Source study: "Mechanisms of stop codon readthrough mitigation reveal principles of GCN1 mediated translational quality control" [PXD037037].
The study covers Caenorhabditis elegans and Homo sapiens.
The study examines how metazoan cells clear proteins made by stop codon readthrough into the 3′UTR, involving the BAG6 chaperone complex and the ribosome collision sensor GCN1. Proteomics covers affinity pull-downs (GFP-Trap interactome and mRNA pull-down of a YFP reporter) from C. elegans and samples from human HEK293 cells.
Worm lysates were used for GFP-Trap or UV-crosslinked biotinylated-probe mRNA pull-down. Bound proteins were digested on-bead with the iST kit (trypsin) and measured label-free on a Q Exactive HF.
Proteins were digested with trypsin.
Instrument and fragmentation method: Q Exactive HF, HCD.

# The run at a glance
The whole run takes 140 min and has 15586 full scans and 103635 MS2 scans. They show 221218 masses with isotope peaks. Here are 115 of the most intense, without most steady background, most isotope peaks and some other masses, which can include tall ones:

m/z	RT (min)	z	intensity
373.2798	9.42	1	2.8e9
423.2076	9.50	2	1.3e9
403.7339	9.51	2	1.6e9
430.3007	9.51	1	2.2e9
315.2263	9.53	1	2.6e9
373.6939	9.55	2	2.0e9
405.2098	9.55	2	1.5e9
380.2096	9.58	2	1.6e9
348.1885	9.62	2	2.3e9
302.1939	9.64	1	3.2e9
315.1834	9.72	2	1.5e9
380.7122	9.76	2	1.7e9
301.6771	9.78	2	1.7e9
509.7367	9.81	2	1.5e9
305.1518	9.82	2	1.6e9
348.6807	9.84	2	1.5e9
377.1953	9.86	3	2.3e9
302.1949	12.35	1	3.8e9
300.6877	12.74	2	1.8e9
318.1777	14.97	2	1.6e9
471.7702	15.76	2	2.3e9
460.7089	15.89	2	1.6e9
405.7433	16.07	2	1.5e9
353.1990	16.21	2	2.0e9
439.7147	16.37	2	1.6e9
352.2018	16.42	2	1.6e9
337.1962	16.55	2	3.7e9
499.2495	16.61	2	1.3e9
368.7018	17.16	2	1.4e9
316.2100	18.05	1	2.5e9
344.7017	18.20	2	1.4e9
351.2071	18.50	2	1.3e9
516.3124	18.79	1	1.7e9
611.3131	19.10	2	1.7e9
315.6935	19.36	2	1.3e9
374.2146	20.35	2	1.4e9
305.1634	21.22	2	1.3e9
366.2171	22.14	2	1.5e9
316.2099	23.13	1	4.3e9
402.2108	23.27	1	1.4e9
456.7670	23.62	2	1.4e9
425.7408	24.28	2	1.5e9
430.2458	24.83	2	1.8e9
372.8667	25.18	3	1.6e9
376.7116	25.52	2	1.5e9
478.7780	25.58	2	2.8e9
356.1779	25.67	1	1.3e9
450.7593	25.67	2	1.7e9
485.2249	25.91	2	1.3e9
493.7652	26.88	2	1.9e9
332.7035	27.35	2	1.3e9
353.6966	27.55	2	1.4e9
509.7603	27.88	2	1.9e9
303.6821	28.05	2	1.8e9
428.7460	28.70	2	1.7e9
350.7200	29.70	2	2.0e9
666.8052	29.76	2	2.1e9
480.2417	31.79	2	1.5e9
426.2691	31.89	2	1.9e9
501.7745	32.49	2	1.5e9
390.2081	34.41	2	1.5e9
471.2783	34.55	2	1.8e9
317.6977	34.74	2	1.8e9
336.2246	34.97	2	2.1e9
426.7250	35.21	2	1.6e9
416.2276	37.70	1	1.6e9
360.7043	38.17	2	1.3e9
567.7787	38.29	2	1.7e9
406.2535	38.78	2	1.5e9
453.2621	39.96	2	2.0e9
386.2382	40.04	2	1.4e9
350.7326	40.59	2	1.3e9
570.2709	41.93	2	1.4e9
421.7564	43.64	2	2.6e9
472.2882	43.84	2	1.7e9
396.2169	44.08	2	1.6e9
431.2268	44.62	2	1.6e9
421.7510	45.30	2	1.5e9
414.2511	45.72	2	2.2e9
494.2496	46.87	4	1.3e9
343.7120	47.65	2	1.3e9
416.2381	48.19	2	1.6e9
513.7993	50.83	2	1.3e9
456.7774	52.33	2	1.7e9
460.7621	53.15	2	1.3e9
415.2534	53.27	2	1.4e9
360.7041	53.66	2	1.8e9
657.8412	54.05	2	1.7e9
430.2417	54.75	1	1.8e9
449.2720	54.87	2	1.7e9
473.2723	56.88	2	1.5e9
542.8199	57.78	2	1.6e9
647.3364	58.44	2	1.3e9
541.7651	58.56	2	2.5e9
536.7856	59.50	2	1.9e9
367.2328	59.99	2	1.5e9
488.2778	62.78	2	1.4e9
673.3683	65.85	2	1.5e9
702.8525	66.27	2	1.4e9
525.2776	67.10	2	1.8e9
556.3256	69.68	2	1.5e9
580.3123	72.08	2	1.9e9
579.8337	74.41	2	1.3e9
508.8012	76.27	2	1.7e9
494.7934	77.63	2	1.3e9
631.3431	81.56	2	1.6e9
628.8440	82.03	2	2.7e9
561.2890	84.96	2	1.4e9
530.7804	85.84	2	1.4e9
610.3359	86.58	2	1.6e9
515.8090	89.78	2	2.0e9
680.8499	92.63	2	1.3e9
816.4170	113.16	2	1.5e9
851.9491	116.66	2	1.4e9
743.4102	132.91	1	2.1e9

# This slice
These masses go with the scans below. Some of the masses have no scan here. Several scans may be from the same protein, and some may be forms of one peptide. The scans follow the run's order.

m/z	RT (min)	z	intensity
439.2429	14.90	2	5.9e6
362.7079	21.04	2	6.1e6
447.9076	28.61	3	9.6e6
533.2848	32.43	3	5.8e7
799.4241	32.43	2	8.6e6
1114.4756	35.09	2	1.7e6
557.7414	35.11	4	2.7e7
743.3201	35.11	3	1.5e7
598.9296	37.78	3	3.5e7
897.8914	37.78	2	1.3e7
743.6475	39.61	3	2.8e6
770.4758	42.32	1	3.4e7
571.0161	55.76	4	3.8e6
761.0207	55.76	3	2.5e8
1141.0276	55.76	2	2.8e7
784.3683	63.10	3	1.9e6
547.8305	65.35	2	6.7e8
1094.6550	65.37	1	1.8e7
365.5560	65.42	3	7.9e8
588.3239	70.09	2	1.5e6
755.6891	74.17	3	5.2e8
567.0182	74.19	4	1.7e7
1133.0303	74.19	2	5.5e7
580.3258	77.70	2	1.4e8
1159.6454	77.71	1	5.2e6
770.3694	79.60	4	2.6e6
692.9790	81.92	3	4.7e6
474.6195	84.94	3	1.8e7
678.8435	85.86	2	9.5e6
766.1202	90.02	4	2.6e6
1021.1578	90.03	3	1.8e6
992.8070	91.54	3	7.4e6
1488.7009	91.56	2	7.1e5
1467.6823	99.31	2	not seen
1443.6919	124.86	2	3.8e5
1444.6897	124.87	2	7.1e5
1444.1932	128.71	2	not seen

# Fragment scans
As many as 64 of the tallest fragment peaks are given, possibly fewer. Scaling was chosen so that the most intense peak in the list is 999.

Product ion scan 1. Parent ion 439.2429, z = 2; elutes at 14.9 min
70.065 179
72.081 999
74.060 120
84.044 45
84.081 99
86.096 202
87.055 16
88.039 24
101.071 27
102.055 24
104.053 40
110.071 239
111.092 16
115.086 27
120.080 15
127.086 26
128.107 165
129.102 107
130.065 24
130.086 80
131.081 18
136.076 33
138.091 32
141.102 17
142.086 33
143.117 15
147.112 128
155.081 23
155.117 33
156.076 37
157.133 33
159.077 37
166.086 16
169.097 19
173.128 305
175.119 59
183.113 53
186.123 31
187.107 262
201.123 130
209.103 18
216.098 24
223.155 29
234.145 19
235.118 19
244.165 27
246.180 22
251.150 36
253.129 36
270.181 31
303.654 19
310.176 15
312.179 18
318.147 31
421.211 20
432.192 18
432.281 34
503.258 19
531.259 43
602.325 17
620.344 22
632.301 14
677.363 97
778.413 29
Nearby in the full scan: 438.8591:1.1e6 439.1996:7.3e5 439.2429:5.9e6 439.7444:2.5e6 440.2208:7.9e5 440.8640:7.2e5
What each peak is:
y1 +K: 147.11
y2 +V: 246.18
y3 +K[Carboxymethyl]: 432.28
y5 +GM: 620.34
y6 +G: 677.36
y7 +T: 778.41
b2 +VT: 201.12
b6: 632.30
y1-H2O: 129.10
y1-NH3: 130.09
b2-H2O: 183.11
a2: 173.13
int. TG-CO: 131.08
int. TG: 159.08
int. TGG: 216.10
int. MK[Carboxymethyl]: 318.15
int. GGMK[Carboxymethyl]: 432.19
imm(V): 72.08
imm(T): 74.06
imm(K-NH3): 84.08
imm(M): 104.05
Peptide: VTGGMK[Carboxymethyl]VK (prob. 75%); alternatively other (prob. 25%)

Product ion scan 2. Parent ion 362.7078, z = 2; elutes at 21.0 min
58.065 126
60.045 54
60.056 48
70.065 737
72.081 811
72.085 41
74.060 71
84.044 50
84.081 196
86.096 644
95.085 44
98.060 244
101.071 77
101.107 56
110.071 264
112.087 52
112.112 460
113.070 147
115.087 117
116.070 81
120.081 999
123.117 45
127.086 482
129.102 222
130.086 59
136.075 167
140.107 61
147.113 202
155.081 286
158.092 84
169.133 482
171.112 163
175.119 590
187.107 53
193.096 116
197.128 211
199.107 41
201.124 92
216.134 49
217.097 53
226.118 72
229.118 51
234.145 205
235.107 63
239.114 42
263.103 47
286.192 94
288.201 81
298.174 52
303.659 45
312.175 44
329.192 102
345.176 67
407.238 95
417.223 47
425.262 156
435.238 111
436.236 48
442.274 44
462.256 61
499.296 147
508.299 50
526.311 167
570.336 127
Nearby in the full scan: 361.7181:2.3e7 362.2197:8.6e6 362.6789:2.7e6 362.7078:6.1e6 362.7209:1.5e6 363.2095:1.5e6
What each peak is:
y1 +R: 175.12
y3 +GP: 329.19
y4 +L: 442.27
y5 +G: 499.30
y6 +A: 570.34
b2 +GP: 155.08
b3 +A: 226.12
y1-NH3: 158.09
a2: 127.09
imm(P): 70.07
imm(L/I): 86.10
imm(R-NH3): 112.09
Peptide: GPAGLGPR (prob. 65%); alternatively other (prob. 35%)

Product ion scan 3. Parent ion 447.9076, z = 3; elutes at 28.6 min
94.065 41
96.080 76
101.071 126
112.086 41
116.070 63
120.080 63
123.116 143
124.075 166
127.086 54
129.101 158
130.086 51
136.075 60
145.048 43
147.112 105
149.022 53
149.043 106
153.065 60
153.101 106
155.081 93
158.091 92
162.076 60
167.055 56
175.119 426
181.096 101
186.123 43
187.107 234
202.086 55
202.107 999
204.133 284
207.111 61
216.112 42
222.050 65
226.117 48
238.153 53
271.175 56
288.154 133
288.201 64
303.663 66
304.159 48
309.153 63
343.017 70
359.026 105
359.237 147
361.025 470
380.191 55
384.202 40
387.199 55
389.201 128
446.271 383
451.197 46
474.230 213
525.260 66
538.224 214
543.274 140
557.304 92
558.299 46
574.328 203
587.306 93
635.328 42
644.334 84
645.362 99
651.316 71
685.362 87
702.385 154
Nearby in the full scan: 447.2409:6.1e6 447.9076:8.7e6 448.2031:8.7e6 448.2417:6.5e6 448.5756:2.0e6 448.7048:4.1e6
What each peak is:
y1 +R: 175.12
y2 +L: 288.20
y3 +A: 359.24
y4 +S: 446.27
y5 +Q: 574.33
y6 +A: 645.36
y7 +G: 702.39
b2 +TK[Carboxymethyl]: 288.15
b3 +T: 389.20
b5 +PG: 543.27
y1-NH3: 158.09
y2-NH3: 271.18
y5-NH3: 557.30
y7-NH3: 685.36
b5-H2O: 525.26
int. PGA: 226.12
int. PGPG: 309.15
int. PGPGA: 380.19
imm(Q): 101.07
imm(R-NH3): 112.09
Peptide: TK[Carboxymethyl]TPGPGAQSALR (prob. 75%); alternatively other (prob. 25%)

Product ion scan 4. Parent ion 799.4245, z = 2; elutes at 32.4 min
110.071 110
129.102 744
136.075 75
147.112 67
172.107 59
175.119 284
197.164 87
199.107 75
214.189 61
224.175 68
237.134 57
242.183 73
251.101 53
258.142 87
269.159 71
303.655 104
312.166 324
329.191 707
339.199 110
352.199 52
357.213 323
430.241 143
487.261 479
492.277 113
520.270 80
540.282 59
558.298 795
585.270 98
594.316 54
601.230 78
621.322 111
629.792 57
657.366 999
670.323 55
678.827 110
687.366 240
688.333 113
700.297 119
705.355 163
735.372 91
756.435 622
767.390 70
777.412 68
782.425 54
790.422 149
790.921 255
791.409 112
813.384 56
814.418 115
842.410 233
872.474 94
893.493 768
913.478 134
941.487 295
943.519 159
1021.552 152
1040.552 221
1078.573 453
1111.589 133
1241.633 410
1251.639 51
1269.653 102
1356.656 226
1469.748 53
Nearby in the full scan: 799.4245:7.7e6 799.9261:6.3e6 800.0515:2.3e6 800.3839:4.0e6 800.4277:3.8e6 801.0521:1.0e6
What each peak is:
y1 +R: 175.12
y3 +PG: 329.19
y4 +T: 430.24
y5 +G: 487.26
y6 +A: 558.30
y7 +V: 657.37
y8 +V: 756.44
y9 +H: 893.49
y10 +Q: 1021.55
y11 +G: 1078.57
y12 +Y: 1241.63
y12 2+: 621.32
y13 +D: 1356.66
y13 2+: 678.83
y14 +L: 1469.75
y14 2+: 735.37
b2 +KL: 242.18
b3 +D: 357.21
b4 +Y: 520.27
b6 +GQ: 705.36
b7 +H: 842.41
b8 +V: 941.49
b9 +V: 1040.55
b10 +A: 1111.59
b12 +GT: 1269.65
y3-NH3: 312.17
y6-H2O: 540.28
y13-NH3 2+: 670.32
b2-H2O: 224.18
b3-H2O: 339.20
b6-NH3: 688.33
b12-H2O: 1251.64
a2: 214.19
a4: 492.28
a7: 814.42
precursor-H2O 2+: 790.42
int. TP: 199.11
int. HV: 237.13
imm(H): 110.07
imm(Y): 136.08
precursor-H2O 2+ isotope: 790.92
Peptide: KLDYGQHVVAGTPGR (prob. 99%)

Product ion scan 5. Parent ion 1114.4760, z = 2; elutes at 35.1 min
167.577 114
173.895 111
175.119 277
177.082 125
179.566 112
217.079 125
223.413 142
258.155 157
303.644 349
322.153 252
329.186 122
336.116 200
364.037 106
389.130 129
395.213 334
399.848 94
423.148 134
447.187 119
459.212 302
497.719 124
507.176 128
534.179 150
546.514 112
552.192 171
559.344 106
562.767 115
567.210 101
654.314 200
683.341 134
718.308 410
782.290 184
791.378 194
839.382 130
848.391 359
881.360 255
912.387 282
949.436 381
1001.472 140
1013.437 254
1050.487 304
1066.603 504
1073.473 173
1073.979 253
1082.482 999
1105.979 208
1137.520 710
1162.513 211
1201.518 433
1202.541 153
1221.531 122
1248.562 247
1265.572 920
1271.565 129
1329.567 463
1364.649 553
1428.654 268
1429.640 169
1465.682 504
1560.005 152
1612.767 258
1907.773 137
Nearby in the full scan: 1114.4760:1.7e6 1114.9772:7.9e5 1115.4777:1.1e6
What each peak is:
y1 +R: 175.12
y2 +M[Oxidation]: 322.15
y3 +H: 459.21
y5 +C[Carbamidomethyl]V: 718.31
y7 +GH: 912.39
y8 +T: 1013.44
y10 +ST: 1201.52
y11 +Q: 1329.57
y12 +V: 1428.65
b3 +YGD: 336.12
b4 +S: 423.15
b5 +E: 552.19
y2-CH4SO: 258.16
y3-CH4SO: 395.21
y5-CH4SO: 654.31
y7-CH4SO: 848.39
y8-CH4SO: 949.44
y9-CH4SO: 1050.49
y10-CH4SO: 1137.52
y11-CH4SO: 1265.57
y12-CH4SO: 1364.65
y13-CH4SO: 1465.68
y14-CH4SO: 1612.77
b5-H2O: 534.18
b7-H2O: 782.29
b8-H2O: 881.36
precursor-CH4SO 2+: 1082.48
int. GDSE: 389.13
Peptide: YGDSEFTVQSTTGHC[Carbamidomethyl]VHM[Oxidation]R (prob. 99%)

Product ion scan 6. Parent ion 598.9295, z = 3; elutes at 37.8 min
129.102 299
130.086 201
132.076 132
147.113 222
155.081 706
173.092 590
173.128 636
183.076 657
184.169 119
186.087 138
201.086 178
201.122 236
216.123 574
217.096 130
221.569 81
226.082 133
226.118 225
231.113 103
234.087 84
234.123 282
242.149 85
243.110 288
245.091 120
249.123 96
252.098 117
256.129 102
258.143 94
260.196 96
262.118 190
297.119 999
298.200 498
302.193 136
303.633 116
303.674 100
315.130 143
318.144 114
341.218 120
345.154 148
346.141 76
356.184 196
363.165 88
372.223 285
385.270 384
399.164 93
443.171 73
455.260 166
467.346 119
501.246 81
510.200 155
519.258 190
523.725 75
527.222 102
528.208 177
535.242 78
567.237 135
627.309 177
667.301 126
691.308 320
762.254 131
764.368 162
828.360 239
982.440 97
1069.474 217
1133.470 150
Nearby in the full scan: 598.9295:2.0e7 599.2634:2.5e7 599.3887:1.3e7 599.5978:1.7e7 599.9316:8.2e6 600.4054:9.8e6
What each peak is:
y1 +K: 147.11
y3 +PQ: 372.22
y4 +M[Oxidation]: 519.26
y6 +GD: 691.31
y7 +H: 828.36
y9 2+ +SM: 523.73
y10 +S: 1133.47
y10 2+: 567.24
y12 2+ +TV: 667.30
b2 +EA: 201.09
b3 +N: 315.13
y1-H2O: 129.10
y1-NH3: 130.09
y2-NH3: 258.14
y4-CH4SO: 455.26
y4-H2O: 501.25
y6-CH4SO: 627.31
y7-CH4SO: 764.37
y9-CH4SO: 982.44
y10-CH4SO: 1069.47
y10-CH4SO 2+: 535.24
b2-H2O: 183.08
b3-H2O: 297.12
a2: 173.09
int. NFT-H2O: 345.15
int. NFT: 363.17
int. SSMH: 443.17
Peptide: EANFTVSSMHGDM[Oxidation]PQK (prob. 99%)

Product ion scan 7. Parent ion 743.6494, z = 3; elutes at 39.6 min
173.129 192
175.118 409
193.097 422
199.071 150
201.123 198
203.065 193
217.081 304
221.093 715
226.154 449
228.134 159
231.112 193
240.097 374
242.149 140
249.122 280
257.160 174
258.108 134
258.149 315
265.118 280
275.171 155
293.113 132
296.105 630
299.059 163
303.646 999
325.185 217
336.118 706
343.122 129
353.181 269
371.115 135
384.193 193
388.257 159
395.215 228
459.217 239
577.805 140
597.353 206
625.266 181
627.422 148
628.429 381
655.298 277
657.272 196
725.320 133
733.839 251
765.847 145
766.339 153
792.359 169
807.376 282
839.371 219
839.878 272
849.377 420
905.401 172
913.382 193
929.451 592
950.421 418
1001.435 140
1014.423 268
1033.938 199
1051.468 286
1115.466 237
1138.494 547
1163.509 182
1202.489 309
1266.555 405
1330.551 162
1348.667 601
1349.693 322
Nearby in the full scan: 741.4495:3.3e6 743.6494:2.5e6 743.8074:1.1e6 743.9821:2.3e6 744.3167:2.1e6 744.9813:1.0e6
What each peak is:
y7: 913.38
y8 +T: 1014.42
y9 +T: 1115.47
y10 +S: 1202.49
y11 +Q: 1330.55
y13 2+ +TV: 765.85
y14 2+ +F: 839.37
b2 +YG: 221.09
b3 +D: 336.12
y5-CH4SO: 655.30
y6-CH4SO: 792.36
y7-CH4SO: 849.38
y8-CH4SO: 950.42
y9-CH4SO: 1051.47
y11-CH4SO: 1266.56
y11-NH3 2+: 657.27
y13-CH4SO 2+: 733.84
y14-CH4SO 2+: 807.38
a2: 193.10
y14 2+ isotope: 839.88
Peptide: YGDSEFTVQSTTGHC[Carbamidomethyl]VHM[Oxidation]R[Deamidated] (prob. 25%); alternatively other (prob. 75%)

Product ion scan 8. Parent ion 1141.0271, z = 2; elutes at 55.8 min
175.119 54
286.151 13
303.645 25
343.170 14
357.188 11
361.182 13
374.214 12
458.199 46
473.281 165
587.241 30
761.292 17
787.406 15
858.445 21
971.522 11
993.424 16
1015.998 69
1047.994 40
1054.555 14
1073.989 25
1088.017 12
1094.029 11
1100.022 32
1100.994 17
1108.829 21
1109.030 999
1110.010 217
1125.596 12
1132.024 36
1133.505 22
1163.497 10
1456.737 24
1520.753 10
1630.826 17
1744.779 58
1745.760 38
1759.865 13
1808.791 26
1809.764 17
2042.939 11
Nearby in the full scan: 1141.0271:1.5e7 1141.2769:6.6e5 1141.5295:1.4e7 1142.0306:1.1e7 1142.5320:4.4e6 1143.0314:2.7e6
What each peak is:
y1 +R: 175.12
y3 +AQ: 374.21
y4 +V: 473.28
y7 +AQD: 787.41
y8 +A: 858.45
y9 +L: 971.52
y14: 1520.75
y19 2+: 1047.99
b3 +ADR: 343.17
b4 +D: 458.20
b5 +E: 587.24
b11: 1163.50
b17: 1808.79
y2-NH3: 286.15
y3-NH3: 357.19
y11-CH4SO: 1125.60
y16-CH4SO: 1630.83
y17-CH4SO: 1759.87
y19-CH4SO 2+: 1016.00
b17-CH4SO: 1744.78
b20-CH4SO: 2042.94
precursor-CH4SO 2+: 1109.03
precursor-H2O 2+: 1132.02
Peptide: ADRDESSPYAAM[Oxidation]LAAQDVAQR (prob. 99%)

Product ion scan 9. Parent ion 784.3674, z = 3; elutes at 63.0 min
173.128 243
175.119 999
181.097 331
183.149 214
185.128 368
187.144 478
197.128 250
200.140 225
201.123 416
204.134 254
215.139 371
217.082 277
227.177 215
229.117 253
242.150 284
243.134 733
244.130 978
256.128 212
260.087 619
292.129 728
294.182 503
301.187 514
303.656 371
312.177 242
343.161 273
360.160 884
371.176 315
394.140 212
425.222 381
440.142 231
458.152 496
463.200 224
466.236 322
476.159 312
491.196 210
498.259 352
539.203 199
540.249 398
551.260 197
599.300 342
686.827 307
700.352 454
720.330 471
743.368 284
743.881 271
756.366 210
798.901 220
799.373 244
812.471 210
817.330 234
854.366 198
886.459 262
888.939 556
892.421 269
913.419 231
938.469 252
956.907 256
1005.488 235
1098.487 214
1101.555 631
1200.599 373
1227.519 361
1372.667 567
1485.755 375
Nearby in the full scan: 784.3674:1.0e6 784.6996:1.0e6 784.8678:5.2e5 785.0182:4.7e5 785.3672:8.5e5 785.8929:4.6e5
What each peak is:
y1 +R: 175.12
y2 +H: 312.18
y3 +W: 498.26
y4 +T: 599.30
y5 +T: 700.35
y6 +K[Carboxymethyl]: 886.46
y8 +SQ: 1101.56
y9 +V: 1200.60
y11 +GD: 1372.67
y11 2+: 686.83
y12 +L: 1485.76
y12 2+: 743.37
y14 2+ +YQ: 888.94
y15 2+ +V: 938.47
b3 +SGD: 260.09
b5 +SE: 476.16
y13-NH3 2+: 798.90
b5-H2O: 458.15
Peptide: SGDSEVYQLGDVSQK[Carboxymethyl]TTWHR (prob. 75%); alternatively other (prob. 25%)

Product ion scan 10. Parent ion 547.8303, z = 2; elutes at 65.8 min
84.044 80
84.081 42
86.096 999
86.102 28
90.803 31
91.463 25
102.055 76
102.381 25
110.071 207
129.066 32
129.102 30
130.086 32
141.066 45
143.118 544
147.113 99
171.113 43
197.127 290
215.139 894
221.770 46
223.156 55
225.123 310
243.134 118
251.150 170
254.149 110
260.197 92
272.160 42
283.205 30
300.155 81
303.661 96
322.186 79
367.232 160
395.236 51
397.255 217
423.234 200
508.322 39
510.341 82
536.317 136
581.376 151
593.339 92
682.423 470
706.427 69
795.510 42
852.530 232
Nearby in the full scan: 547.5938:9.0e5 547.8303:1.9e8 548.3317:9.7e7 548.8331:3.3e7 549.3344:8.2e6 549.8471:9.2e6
What each peak is:
y1 +K: 147.11
y2 +I: 260.20
y3 +H: 397.26
y4 +L: 510.34
y5 +A: 581.38
y6 +T: 682.42
y7 +I: 795.51
y8 +G: 852.53
b2 +EL: 243.13
b3 +G: 300.16
y1-H2O: 129.10
y1-NH3: 130.09
b2-H2O: 225.12
a1: 102.06
a2: 215.14
a3: 272.16
int. LG-CO: 143.12
int. LG: 171.11
int. LH-CO: 223.16
int. LH: 251.15
int. ALH: 322.19
int. TALH: 423.23
imm(E-H2O): 84.04
imm(K-NH3): 84.08
imm(L/I): 86.10
imm(H): 110.07
Peptide: ELGITALHIK (prob. 99%)

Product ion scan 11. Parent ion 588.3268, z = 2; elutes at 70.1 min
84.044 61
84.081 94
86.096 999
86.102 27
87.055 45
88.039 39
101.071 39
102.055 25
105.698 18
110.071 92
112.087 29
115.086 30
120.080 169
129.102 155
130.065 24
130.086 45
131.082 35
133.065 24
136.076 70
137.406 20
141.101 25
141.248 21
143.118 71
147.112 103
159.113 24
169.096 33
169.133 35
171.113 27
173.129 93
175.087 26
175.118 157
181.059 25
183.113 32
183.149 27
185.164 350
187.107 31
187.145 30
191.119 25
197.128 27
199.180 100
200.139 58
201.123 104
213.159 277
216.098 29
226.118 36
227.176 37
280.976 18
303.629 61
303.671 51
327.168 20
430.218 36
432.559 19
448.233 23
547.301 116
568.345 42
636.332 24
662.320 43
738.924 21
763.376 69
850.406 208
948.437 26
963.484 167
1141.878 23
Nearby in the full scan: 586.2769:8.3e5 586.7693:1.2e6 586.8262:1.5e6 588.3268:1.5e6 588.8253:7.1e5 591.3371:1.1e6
What each peak is:
y1 +R: 175.12
y3 +W[Oxidation]A: 448.23
y4 +V: 547.30
y5 +D: 662.32
y6 +T: 763.38
y7 +S: 850.41
y8 +I: 963.48
b2 +VL: 213.16
y3-H2O: 430.22
a2: 185.16
int. IS-CO: 173.13
int. IS-H2O: 183.11
int. LI-CO: 199.18
int. IS: 201.12
int. LI: 227.18
imm(L/I): 86.10
imm(D): 88.04
imm(R-NH3): 112.09
Peptide: VLISTDVW[Oxidation]AR (prob. 75%); alternatively other (prob. 25%)

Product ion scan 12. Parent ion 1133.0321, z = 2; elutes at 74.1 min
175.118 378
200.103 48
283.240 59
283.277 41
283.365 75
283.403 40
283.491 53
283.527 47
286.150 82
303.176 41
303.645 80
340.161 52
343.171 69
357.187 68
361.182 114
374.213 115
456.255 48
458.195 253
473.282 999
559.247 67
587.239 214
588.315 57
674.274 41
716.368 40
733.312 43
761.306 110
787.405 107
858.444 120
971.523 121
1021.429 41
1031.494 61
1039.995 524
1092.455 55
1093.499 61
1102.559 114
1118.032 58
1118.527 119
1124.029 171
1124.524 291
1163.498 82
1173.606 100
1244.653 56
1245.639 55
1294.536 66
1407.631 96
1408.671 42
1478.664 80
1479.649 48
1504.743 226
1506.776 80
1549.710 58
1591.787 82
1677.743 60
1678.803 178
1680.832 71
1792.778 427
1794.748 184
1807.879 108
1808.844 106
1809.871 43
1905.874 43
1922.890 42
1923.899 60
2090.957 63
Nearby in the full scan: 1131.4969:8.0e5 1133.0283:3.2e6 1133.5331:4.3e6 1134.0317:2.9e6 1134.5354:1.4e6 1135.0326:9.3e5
Compared with scan 8, this peptide measures about 15.99 Da lighter. Recurring here: scan 8's b5, b11, y1, y3, y4, y7, y8 and y9. Moved by the same mass, divided by the ion's charge: scan 8's b17 to 1792.78, y14 to 1504.74, y19 2+ to 1040.00.
What each peak is:
y1 +R: 175.12
y2 +Q: 303.18
y3 +A: 374.21
y4 +V: 473.28
y5 +D: 588.32
y6 +Q: 716.37
y7 +A: 787.41
y8 +A: 858.44
y9 +L: 971.52
y10 +M: 1102.56
y11 +A: 1173.61
y12 +A: 1244.65
y14 +PY: 1504.74
y15 +S: 1591.79
y16 +S: 1678.80
y17 +E: 1807.88
y18 +D: 1922.89
y19 2+ +R: 1040.00
b3 +ADR: 343.17
b4 +D: 458.20
b5 +E: 587.24
b6 +S: 674.27
b7 +S: 761.31
b9 +PY: 1021.43
b10 +A: 1092.46
b11 +A: 1163.50
b12 +M: 1294.54
b13 +L: 1407.63
b14 +A: 1478.66
b15 +A: 1549.71
b16 +Q: 1677.74
b17 +D: 1792.78
b20 +VAQ: 2090.96
y2-NH3: 286.15
y3-NH3: 357.19
y4-NH3: 456.26
y18-NH3: 1905.87
y19-NH3 2+: 1031.49
a5: 559.25
a7: 733.31
precursor-H2O 2+: 1124.03
precursor-NH3 2+: 1124.52
int. AQ: 200.10
y18 isotope: 1923.90
Peptide: ADRDESSPYAAMLAAQDVAQR (prob. 99%)

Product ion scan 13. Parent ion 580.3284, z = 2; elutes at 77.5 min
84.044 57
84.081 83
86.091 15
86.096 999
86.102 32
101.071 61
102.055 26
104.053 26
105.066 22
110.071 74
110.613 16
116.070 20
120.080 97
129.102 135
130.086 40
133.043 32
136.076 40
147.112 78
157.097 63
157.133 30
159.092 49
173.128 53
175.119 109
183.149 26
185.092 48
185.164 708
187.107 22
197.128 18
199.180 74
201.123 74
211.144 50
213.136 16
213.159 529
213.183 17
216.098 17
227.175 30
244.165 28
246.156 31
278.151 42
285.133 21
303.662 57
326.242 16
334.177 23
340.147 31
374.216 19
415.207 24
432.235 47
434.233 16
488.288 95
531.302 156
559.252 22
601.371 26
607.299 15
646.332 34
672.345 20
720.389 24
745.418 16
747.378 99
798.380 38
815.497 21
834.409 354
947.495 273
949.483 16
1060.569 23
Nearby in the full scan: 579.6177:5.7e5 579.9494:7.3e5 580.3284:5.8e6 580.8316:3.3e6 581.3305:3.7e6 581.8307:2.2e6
What each peak is:
y1 +R: 175.12
y2 +A: 246.16
y3 +W: 432.24
y4 +V: 531.30
y5 +D: 646.33
y6 +T: 747.38
y7 +S: 834.41
y8 +I: 947.50
y9 +L: 1060.57
b2 +VL: 213.16
b3 +I: 326.24
y3-NH3: 415.21
a2: 185.16
int. IS-CO: 173.13
int. LI-CO: 199.18
int. IS: 201.12
int. LI: 227.18
imm(L/I): 86.10
imm(W): 159.09
Peptide: VLISTDVWAR (prob. 99%)

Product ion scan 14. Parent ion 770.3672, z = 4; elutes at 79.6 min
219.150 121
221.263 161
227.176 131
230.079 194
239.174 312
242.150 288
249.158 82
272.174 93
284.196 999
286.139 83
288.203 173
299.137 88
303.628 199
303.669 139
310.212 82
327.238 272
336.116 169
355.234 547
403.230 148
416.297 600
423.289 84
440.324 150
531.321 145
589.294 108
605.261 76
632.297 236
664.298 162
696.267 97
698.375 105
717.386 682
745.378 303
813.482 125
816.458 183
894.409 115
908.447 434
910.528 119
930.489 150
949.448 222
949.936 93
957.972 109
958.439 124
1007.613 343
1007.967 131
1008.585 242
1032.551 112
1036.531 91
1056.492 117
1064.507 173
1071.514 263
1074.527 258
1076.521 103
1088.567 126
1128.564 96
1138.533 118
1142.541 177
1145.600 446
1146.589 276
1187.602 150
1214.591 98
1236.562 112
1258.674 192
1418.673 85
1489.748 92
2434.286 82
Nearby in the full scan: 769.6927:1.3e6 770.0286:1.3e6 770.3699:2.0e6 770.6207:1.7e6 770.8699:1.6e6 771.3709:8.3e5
What each peak is:
y3 +IRK: 416.30
y4 +D: 531.32
y6 +GE: 717.39
y7 +V: 816.46
y8 +N: 930.49
y10 +GT: 1088.57
y11 +G: 1145.60
y12 +I: 1258.67
y14 +AC[Carbamidomethyl]: 1489.75
y14 2+: 745.38
y17 2+ +Q[Deamidated]C[Carbamidomethyl]H: 958.44
y18 2+ +V: 1007.97
b3 +GLL: 284.20
b4 +A: 355.23
b10: 1064.51
y11-NH3: 1128.56
y17-NH3 2+: 949.94
y19-NH3 2+: 1056.49
a4: 327.24
int. LL: 227.18
int. ALG: 242.15
int. LGD: 286.14
int. GDY: 336.12
Peptide: GLLALGDYM[Oxidation]NVQ[Deamidated]C[Carbamidomethyl]HAC[Carbamidomethyl]IGGTNVGEDIRK (prob. 70%); alternatively other (prob. 30%)

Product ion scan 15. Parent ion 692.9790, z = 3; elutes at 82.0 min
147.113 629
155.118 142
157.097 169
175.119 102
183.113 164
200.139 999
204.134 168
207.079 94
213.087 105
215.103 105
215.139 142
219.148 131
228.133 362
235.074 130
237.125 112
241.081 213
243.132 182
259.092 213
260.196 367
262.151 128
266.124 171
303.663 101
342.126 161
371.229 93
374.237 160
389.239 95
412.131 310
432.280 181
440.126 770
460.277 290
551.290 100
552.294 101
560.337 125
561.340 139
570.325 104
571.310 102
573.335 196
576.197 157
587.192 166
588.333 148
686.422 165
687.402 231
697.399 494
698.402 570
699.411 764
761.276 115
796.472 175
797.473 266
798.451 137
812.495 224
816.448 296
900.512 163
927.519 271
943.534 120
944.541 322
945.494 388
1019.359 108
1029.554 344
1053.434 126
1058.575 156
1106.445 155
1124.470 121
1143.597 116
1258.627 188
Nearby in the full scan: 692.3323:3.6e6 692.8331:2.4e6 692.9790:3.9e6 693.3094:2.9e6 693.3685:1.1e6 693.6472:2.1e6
What each peak is:
y1 +K: 147.11
y2 +L: 260.20
y3 +E: 389.24
y4 +A: 460.28
y5 +Q: 588.33
y6 +V: 687.40
y7 +E: 816.45
y8 +E: 945.49
y9 +L: 1058.58
b2 +M[Oxidation]S: 235.07
b5 +PDE: 576.20
b7 +GQ: 761.28
b9 +EE: 1019.36
y3-H2O: 371.23
y5-H2O: 570.33
y5-NH3: 571.31
a2: 207.08
int. PDE: 342.13
Peptide: M[Oxidation]SPDEGQEELEEVQAELK (prob. 99%)

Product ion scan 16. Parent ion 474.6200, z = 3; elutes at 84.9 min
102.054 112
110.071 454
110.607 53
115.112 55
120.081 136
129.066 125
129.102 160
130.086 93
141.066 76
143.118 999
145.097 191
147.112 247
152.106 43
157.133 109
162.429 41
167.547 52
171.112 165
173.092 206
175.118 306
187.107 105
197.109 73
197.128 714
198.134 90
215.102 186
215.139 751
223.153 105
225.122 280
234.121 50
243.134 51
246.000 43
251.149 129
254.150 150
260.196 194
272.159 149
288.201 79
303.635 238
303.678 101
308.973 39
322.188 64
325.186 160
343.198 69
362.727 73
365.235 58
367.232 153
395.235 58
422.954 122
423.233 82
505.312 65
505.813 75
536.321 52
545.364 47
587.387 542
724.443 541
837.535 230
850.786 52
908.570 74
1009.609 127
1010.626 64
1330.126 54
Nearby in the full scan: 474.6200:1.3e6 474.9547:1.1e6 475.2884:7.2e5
Against scan 10, the neutral mass is about 327.19 Da heavier. Shared peaks include scan 10's b2. Moved by the same mass: that scan's y2 to 587.39 (y4 here), y3 to 724.44 (y5 here), y4 to 837.54 (y6 here), y5 to 908.57 (y7 here), y6 to 1009.61 (y8 here).
What each peak is:
y1 +R: 175.12
y2 +L: 288.20
y4 +IK[Carboxymethyl]: 587.39
y5 +H: 724.44
y5 2+: 362.73
y6 +L: 837.54
y7 +A: 908.57
y8 +T: 1009.61
y8 2+: 505.31
b2 +EL: 243.13
b2-H2O: 225.12
b4-H2O: 395.24
a1: 102.05
a2: 215.14
a3: 272.16
int. ALH: 322.19
int. GITA: 343.20
int. TALH: 423.23
imm(H): 110.07
y8 2+ isotope: 505.81
Peptide: ELGITALHIK[Carboxymethyl]LR (prob. 75%); alternatively other (prob. 25%)

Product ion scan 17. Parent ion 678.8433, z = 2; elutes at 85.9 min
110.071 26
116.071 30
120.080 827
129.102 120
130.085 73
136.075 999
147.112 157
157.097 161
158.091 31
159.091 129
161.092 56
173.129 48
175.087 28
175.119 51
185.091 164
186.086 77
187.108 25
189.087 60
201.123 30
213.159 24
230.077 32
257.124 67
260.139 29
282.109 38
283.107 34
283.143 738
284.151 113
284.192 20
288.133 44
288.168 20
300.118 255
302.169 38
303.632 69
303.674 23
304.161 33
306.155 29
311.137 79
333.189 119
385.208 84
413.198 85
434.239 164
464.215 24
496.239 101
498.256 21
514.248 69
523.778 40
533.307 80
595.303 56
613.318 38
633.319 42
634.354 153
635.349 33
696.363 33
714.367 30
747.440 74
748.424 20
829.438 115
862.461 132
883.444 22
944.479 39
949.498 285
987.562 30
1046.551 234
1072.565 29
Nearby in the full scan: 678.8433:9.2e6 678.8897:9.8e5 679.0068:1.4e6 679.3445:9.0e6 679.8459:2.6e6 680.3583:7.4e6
What each peak is:
y1 +K: 147.11
y2 +W: 333.19
y3 +T: 434.24
y4 +V: 533.31
y5 +T: 634.35
y6 +I: 747.44
y7 +D: 862.46
y8 +S: 949.50
y9 +P: 1046.55
y9 2+: 523.78
b2 +FY: 311.14
y1-H2O: 129.10
y1-NH3: 130.09
a2: 283.14
int. PS-CO: 157.10
int. TV-CO: 173.13
int. PS: 185.09
int. TV: 201.12
int. TW-CO: 260.14
int. PSD-H2O: 282.11
int. TW: 288.13
int. PSD: 300.12
int. TVT: 302.17
int. PSDIT: 514.25
int. PSDITV: 613.32
imm(F): 120.08
imm(Y): 136.08
imm(W): 159.09
Peptide: FYPSDITVTWK (prob. 99%)

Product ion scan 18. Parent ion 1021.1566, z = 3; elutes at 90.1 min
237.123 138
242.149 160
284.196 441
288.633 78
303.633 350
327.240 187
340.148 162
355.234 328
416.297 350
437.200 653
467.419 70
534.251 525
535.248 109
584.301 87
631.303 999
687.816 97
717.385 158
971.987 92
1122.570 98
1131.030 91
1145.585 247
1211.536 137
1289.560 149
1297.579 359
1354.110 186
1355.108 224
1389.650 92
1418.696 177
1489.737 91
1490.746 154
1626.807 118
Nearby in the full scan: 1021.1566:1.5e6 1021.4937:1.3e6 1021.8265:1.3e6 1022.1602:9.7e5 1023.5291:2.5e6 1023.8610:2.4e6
What each peak is:
y3 +IRK: 416.30
y6 +GED: 717.39
y11: 1145.59
y13 +C[Carbamidomethyl]I: 1418.70
y14 +A: 1489.74
y15 +H: 1626.81
y21 2+: 1211.54
y23 2+ +GD: 1297.58
y24 2+ +L: 1354.11
y25 2+ +A: 1389.65
b3 +GLL: 284.20
b4 +A: 355.23
a4: 327.24
int. ALG: 242.15
y14 isotope: 1490.75
Peptide: GLLALGDYMNVQC[Carbamidomethyl]HAC[Carbamidomethyl]IGGTNVGEDIRK (prob. 90%)

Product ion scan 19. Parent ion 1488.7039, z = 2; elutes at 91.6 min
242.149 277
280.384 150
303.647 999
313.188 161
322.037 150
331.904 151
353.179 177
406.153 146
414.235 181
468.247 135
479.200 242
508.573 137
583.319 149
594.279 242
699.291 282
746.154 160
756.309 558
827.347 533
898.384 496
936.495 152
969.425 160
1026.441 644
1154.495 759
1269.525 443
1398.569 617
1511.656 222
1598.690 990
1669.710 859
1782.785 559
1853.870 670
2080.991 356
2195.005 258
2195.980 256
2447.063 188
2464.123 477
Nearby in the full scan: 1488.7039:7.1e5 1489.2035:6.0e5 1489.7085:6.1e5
What each peak is:
y4: 479.20
y6 +GY: 699.29
y7 +G: 756.31
y8 +A: 827.35
y9 +A: 898.38
y10 +A: 969.43
y11 +G: 1026.44
y12 +Q: 1154.50
y13 +D: 1269.53
y14 +E: 1398.57
y15 +I: 1511.66
y16 +S: 1598.69
y17 +A: 1669.71
y18 +L: 1782.79
y19 +A: 1853.87
y22 +GGL: 2080.99
y23 +N: 2195.01
y26 +PTA: 2464.12
b3 +GLA: 242.15
b4 +A: 313.19
Peptide: GLAAAEPTANGGLALASIEDQGAAAGGYC[Carbamidomethyl]GSR (prob. 99%)

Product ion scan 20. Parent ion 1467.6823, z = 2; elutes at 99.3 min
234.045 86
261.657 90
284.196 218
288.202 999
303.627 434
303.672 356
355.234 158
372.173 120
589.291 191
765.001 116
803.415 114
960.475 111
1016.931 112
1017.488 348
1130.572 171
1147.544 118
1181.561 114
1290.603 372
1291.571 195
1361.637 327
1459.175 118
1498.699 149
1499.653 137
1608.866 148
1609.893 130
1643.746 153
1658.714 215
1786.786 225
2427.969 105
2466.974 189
What each peak is:
y2 +IR: 288.20
y5 +GED: 589.29
y9: 960.48
y10 +G: 1017.49
y11 +I: 1130.57
y12 +C[Carbamidomethyl]: 1290.60
y13 +A: 1361.64
y14 +H: 1498.70
y15 +C[Carbamidomethyl]: 1658.71
y16 +Q: 1786.79
b3 +GLL: 284.20
b4 +A: 355.23
b8: 803.42
b15: 1643.75
Peptide: GLLALGDYMNVQC[Carbamidomethyl]HAC[Carbamidomethyl]IGGTNVGEDIR picked at isotope +1 (prob. 98%)

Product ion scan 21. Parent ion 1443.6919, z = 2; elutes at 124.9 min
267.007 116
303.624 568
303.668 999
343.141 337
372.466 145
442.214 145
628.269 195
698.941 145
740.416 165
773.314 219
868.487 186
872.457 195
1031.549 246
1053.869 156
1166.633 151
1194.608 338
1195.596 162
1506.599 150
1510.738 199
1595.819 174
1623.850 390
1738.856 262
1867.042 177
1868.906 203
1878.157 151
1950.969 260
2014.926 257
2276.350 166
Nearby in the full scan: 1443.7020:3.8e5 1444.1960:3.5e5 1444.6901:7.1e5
What each peak is:
y8: 872.46
b6: 740.42
b7 +Q: 868.49
b8 +Y: 1031.55
b9 +Y: 1194.61
b12 +STQ: 1510.74
b13 +I: 1623.85
b14 +D: 1738.86
b16 +EM[Oxidation]: 2014.93
int. PMN: 343.14
int. PMNVAD: 628.27
Peptide: ILRDIEQYYSTQIDEM[Oxidation]PMNVADLI (prob. 90%)

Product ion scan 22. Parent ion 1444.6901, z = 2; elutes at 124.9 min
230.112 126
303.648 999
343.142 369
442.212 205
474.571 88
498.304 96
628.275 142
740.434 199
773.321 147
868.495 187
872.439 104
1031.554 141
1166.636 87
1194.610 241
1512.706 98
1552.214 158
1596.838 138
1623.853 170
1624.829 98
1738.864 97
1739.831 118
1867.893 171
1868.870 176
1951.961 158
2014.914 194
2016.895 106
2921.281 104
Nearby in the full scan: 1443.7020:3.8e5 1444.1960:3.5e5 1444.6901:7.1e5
What each peak is:
y8: 872.44
b4: 498.30
b6 +IE: 740.43
b7 +Q: 868.50
b8 +Y: 1031.55
b9 +Y: 1194.61
b13: 1623.85
b14 +D: 1738.86
b15 +E: 1867.89
b16 +M[Oxidation]: 2014.91
int. PMN: 343.14
int. PMNV: 442.21
int. PMNVAD: 628.28
Peptide: ILRDIEQYYSTQIDEM[Oxidation]PMNVADLI picked at isotope +2 (prob. 45%); alternatively ILRDIEQYYSTQIDEM[Oxidation]PMN[Deamidated]VADLI picked at isotope +1 (prob. 40%); alternatively other (prob. 15%)
The extra dalton could be deamidation or an isotope peak.

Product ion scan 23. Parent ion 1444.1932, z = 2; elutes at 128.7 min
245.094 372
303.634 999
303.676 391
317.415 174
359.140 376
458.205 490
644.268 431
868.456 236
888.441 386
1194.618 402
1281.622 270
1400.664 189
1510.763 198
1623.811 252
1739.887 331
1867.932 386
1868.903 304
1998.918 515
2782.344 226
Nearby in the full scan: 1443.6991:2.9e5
What each peak is:
y8: 888.44
b9: 1194.62
b10 +S: 1281.62
b12 +TQ: 1510.76
b13 +I: 1623.81
b15 +DE: 1867.93
b16 +M: 1998.92
int. PM[Oxidation]NV: 458.21
int. PM[Oxidation]NVAD: 644.27
Peptide: ILRDIEQYYSTQIDEMPM[Oxidation]NVADLI picked at isotope +1 (prob. 90%)

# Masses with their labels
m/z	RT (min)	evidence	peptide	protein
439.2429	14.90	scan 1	VTGGMK[Carboxymethyl]VK (uncertain)	RPS14 (or a close relative), if the peptide is right
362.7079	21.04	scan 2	GPAGLGPR (uncertain)	EIF4G1, if the peptide is right
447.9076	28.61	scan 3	TK[Carboxymethyl]TPGPGAQSALR (uncertain)	RPS14 (or a close relative), if the peptide is right
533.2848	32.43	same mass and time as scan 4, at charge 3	KLDYGQHVVAGTPGR	EIF4A3
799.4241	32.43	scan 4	KLDYGQHVVAGTPGR	EIF4A3
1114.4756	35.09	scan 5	YGDSEFTVQSTTGHC[Carbamidomethyl]VHM[Oxidation]R	HNRNPF
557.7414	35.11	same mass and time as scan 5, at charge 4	YGDSEFTVQSTTGHC[Carbamidomethyl]VHM[Oxidation]R	HNRNPF
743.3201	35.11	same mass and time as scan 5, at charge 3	YGDSEFTVQSTTGHC[Carbamidomethyl]VHM[Oxidation]R	HNRNPF
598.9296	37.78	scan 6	EANFTVSSMHGDM[Oxidation]PQK	EIF4A3
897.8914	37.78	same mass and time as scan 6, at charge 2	EANFTVSSMHGDM[Oxidation]PQK	EIF4A3
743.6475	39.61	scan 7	YGDSEFTVQSTTGHC[Carbamidomethyl]VHM[Oxidation]R[Deamidated] (only a guess)	HNRNPF, if the peptide is right
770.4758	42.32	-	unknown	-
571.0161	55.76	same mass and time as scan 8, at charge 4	ADRDESSPYAAM[Oxidation]LAAQDVAQR	RPS14
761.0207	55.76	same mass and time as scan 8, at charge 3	ADRDESSPYAAM[Oxidation]LAAQDVAQR	RPS14
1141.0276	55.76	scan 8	ADRDESSPYAAM[Oxidation]LAAQDVAQR	RPS14
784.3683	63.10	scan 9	SGDSEVYQLGDVSQK[Carboxymethyl]TTWHR (uncertain)	SSBP1, if the peptide is right
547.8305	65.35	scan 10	ELGITALHIK	RPS14
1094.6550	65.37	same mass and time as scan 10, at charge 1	ELGITALHIK	RPS14
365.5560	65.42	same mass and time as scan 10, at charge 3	ELGITALHIK	RPS14
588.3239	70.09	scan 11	VLISTDVW[Oxidation]AR (uncertain)	EIF4A3, if the peptide is right
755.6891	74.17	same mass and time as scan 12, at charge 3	ADRDESSPYAAMLAAQDVAQR	RPS14
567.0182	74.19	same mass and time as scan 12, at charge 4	ADRDESSPYAAMLAAQDVAQR	RPS14
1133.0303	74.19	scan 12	ADRDESSPYAAMLAAQDVAQR	RPS14
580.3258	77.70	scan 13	VLISTDVWAR	EIF4A3
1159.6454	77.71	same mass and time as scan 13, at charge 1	VLISTDVWAR	EIF4A3
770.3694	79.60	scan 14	GLLALGDYM[Oxidation]NVQ[Deamidated]C[Carbamidomethyl]HAC[Carbamidomethyl]IGGTNVGEDIRK (uncertain)	EIF4A3, if the peptide is right
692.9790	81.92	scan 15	M[Oxidation]SPDEGQEELEEVQAELK	TMEM165
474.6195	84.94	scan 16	ELGITALHIK[Carboxymethyl]LR (uncertain)	RPS14, if the peptide is right
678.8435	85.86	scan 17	FYPSDITVTWK	-
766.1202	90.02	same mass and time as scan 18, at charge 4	GLLALGDYMNVQC[Carbamidomethyl]HAC[Carbamidomethyl]IGGTNVGEDIRK	EIF4A3
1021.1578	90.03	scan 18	GLLALGDYMNVQC[Carbamidomethyl]HAC[Carbamidomethyl]IGGTNVGEDIRK	EIF4A3
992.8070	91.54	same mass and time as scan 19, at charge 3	GLAAAEPTANGGLALASIEDQGAAAGGYC[Carbamidomethyl]GSR	SLC1A5
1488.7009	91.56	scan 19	GLAAAEPTANGGLALASIEDQGAAAGGYC[Carbamidomethyl]GSR	SLC1A5
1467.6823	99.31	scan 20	GLLALGDYMNVQC[Carbamidomethyl]HAC[Carbamidomethyl]IGGTNVGEDIR picked at isotope +1	EIF4A3
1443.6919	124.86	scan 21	ILRDIEQYYSTQIDEM[Oxidation]PMNVADLI	EIF4A3
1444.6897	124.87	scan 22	ILRDIEQYYSTQIDEM[Oxidation]PMNVADLI picked at isotope +2 (uncertain)	EIF4A3
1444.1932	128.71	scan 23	ILRDIEQYYSTQIDEMPM[Oxidation]NVADLI picked at isotope +1	EIF4A3

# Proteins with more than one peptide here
- Scans 4, 6, 13, 18, 20, 21, 22 and 23: 6 peptides of Eukaryotic initiation factor 4A-III (EIF4A3, P38919, Homo sapiens). These scans cover residues 125-166, 299-314, 330-339 and 388-411 of its 411 residues. Scans 11 and 14 may belong here too.
- Scans 8, 10 and 12: 2 peptides of Small ribosomal subunit protein uS11 (RPS14, P62263, Homo sapiens). These scans cover residues 64-84 and 87-96 of its 151 residues. Scans 1, 3 and 16 may belong here too.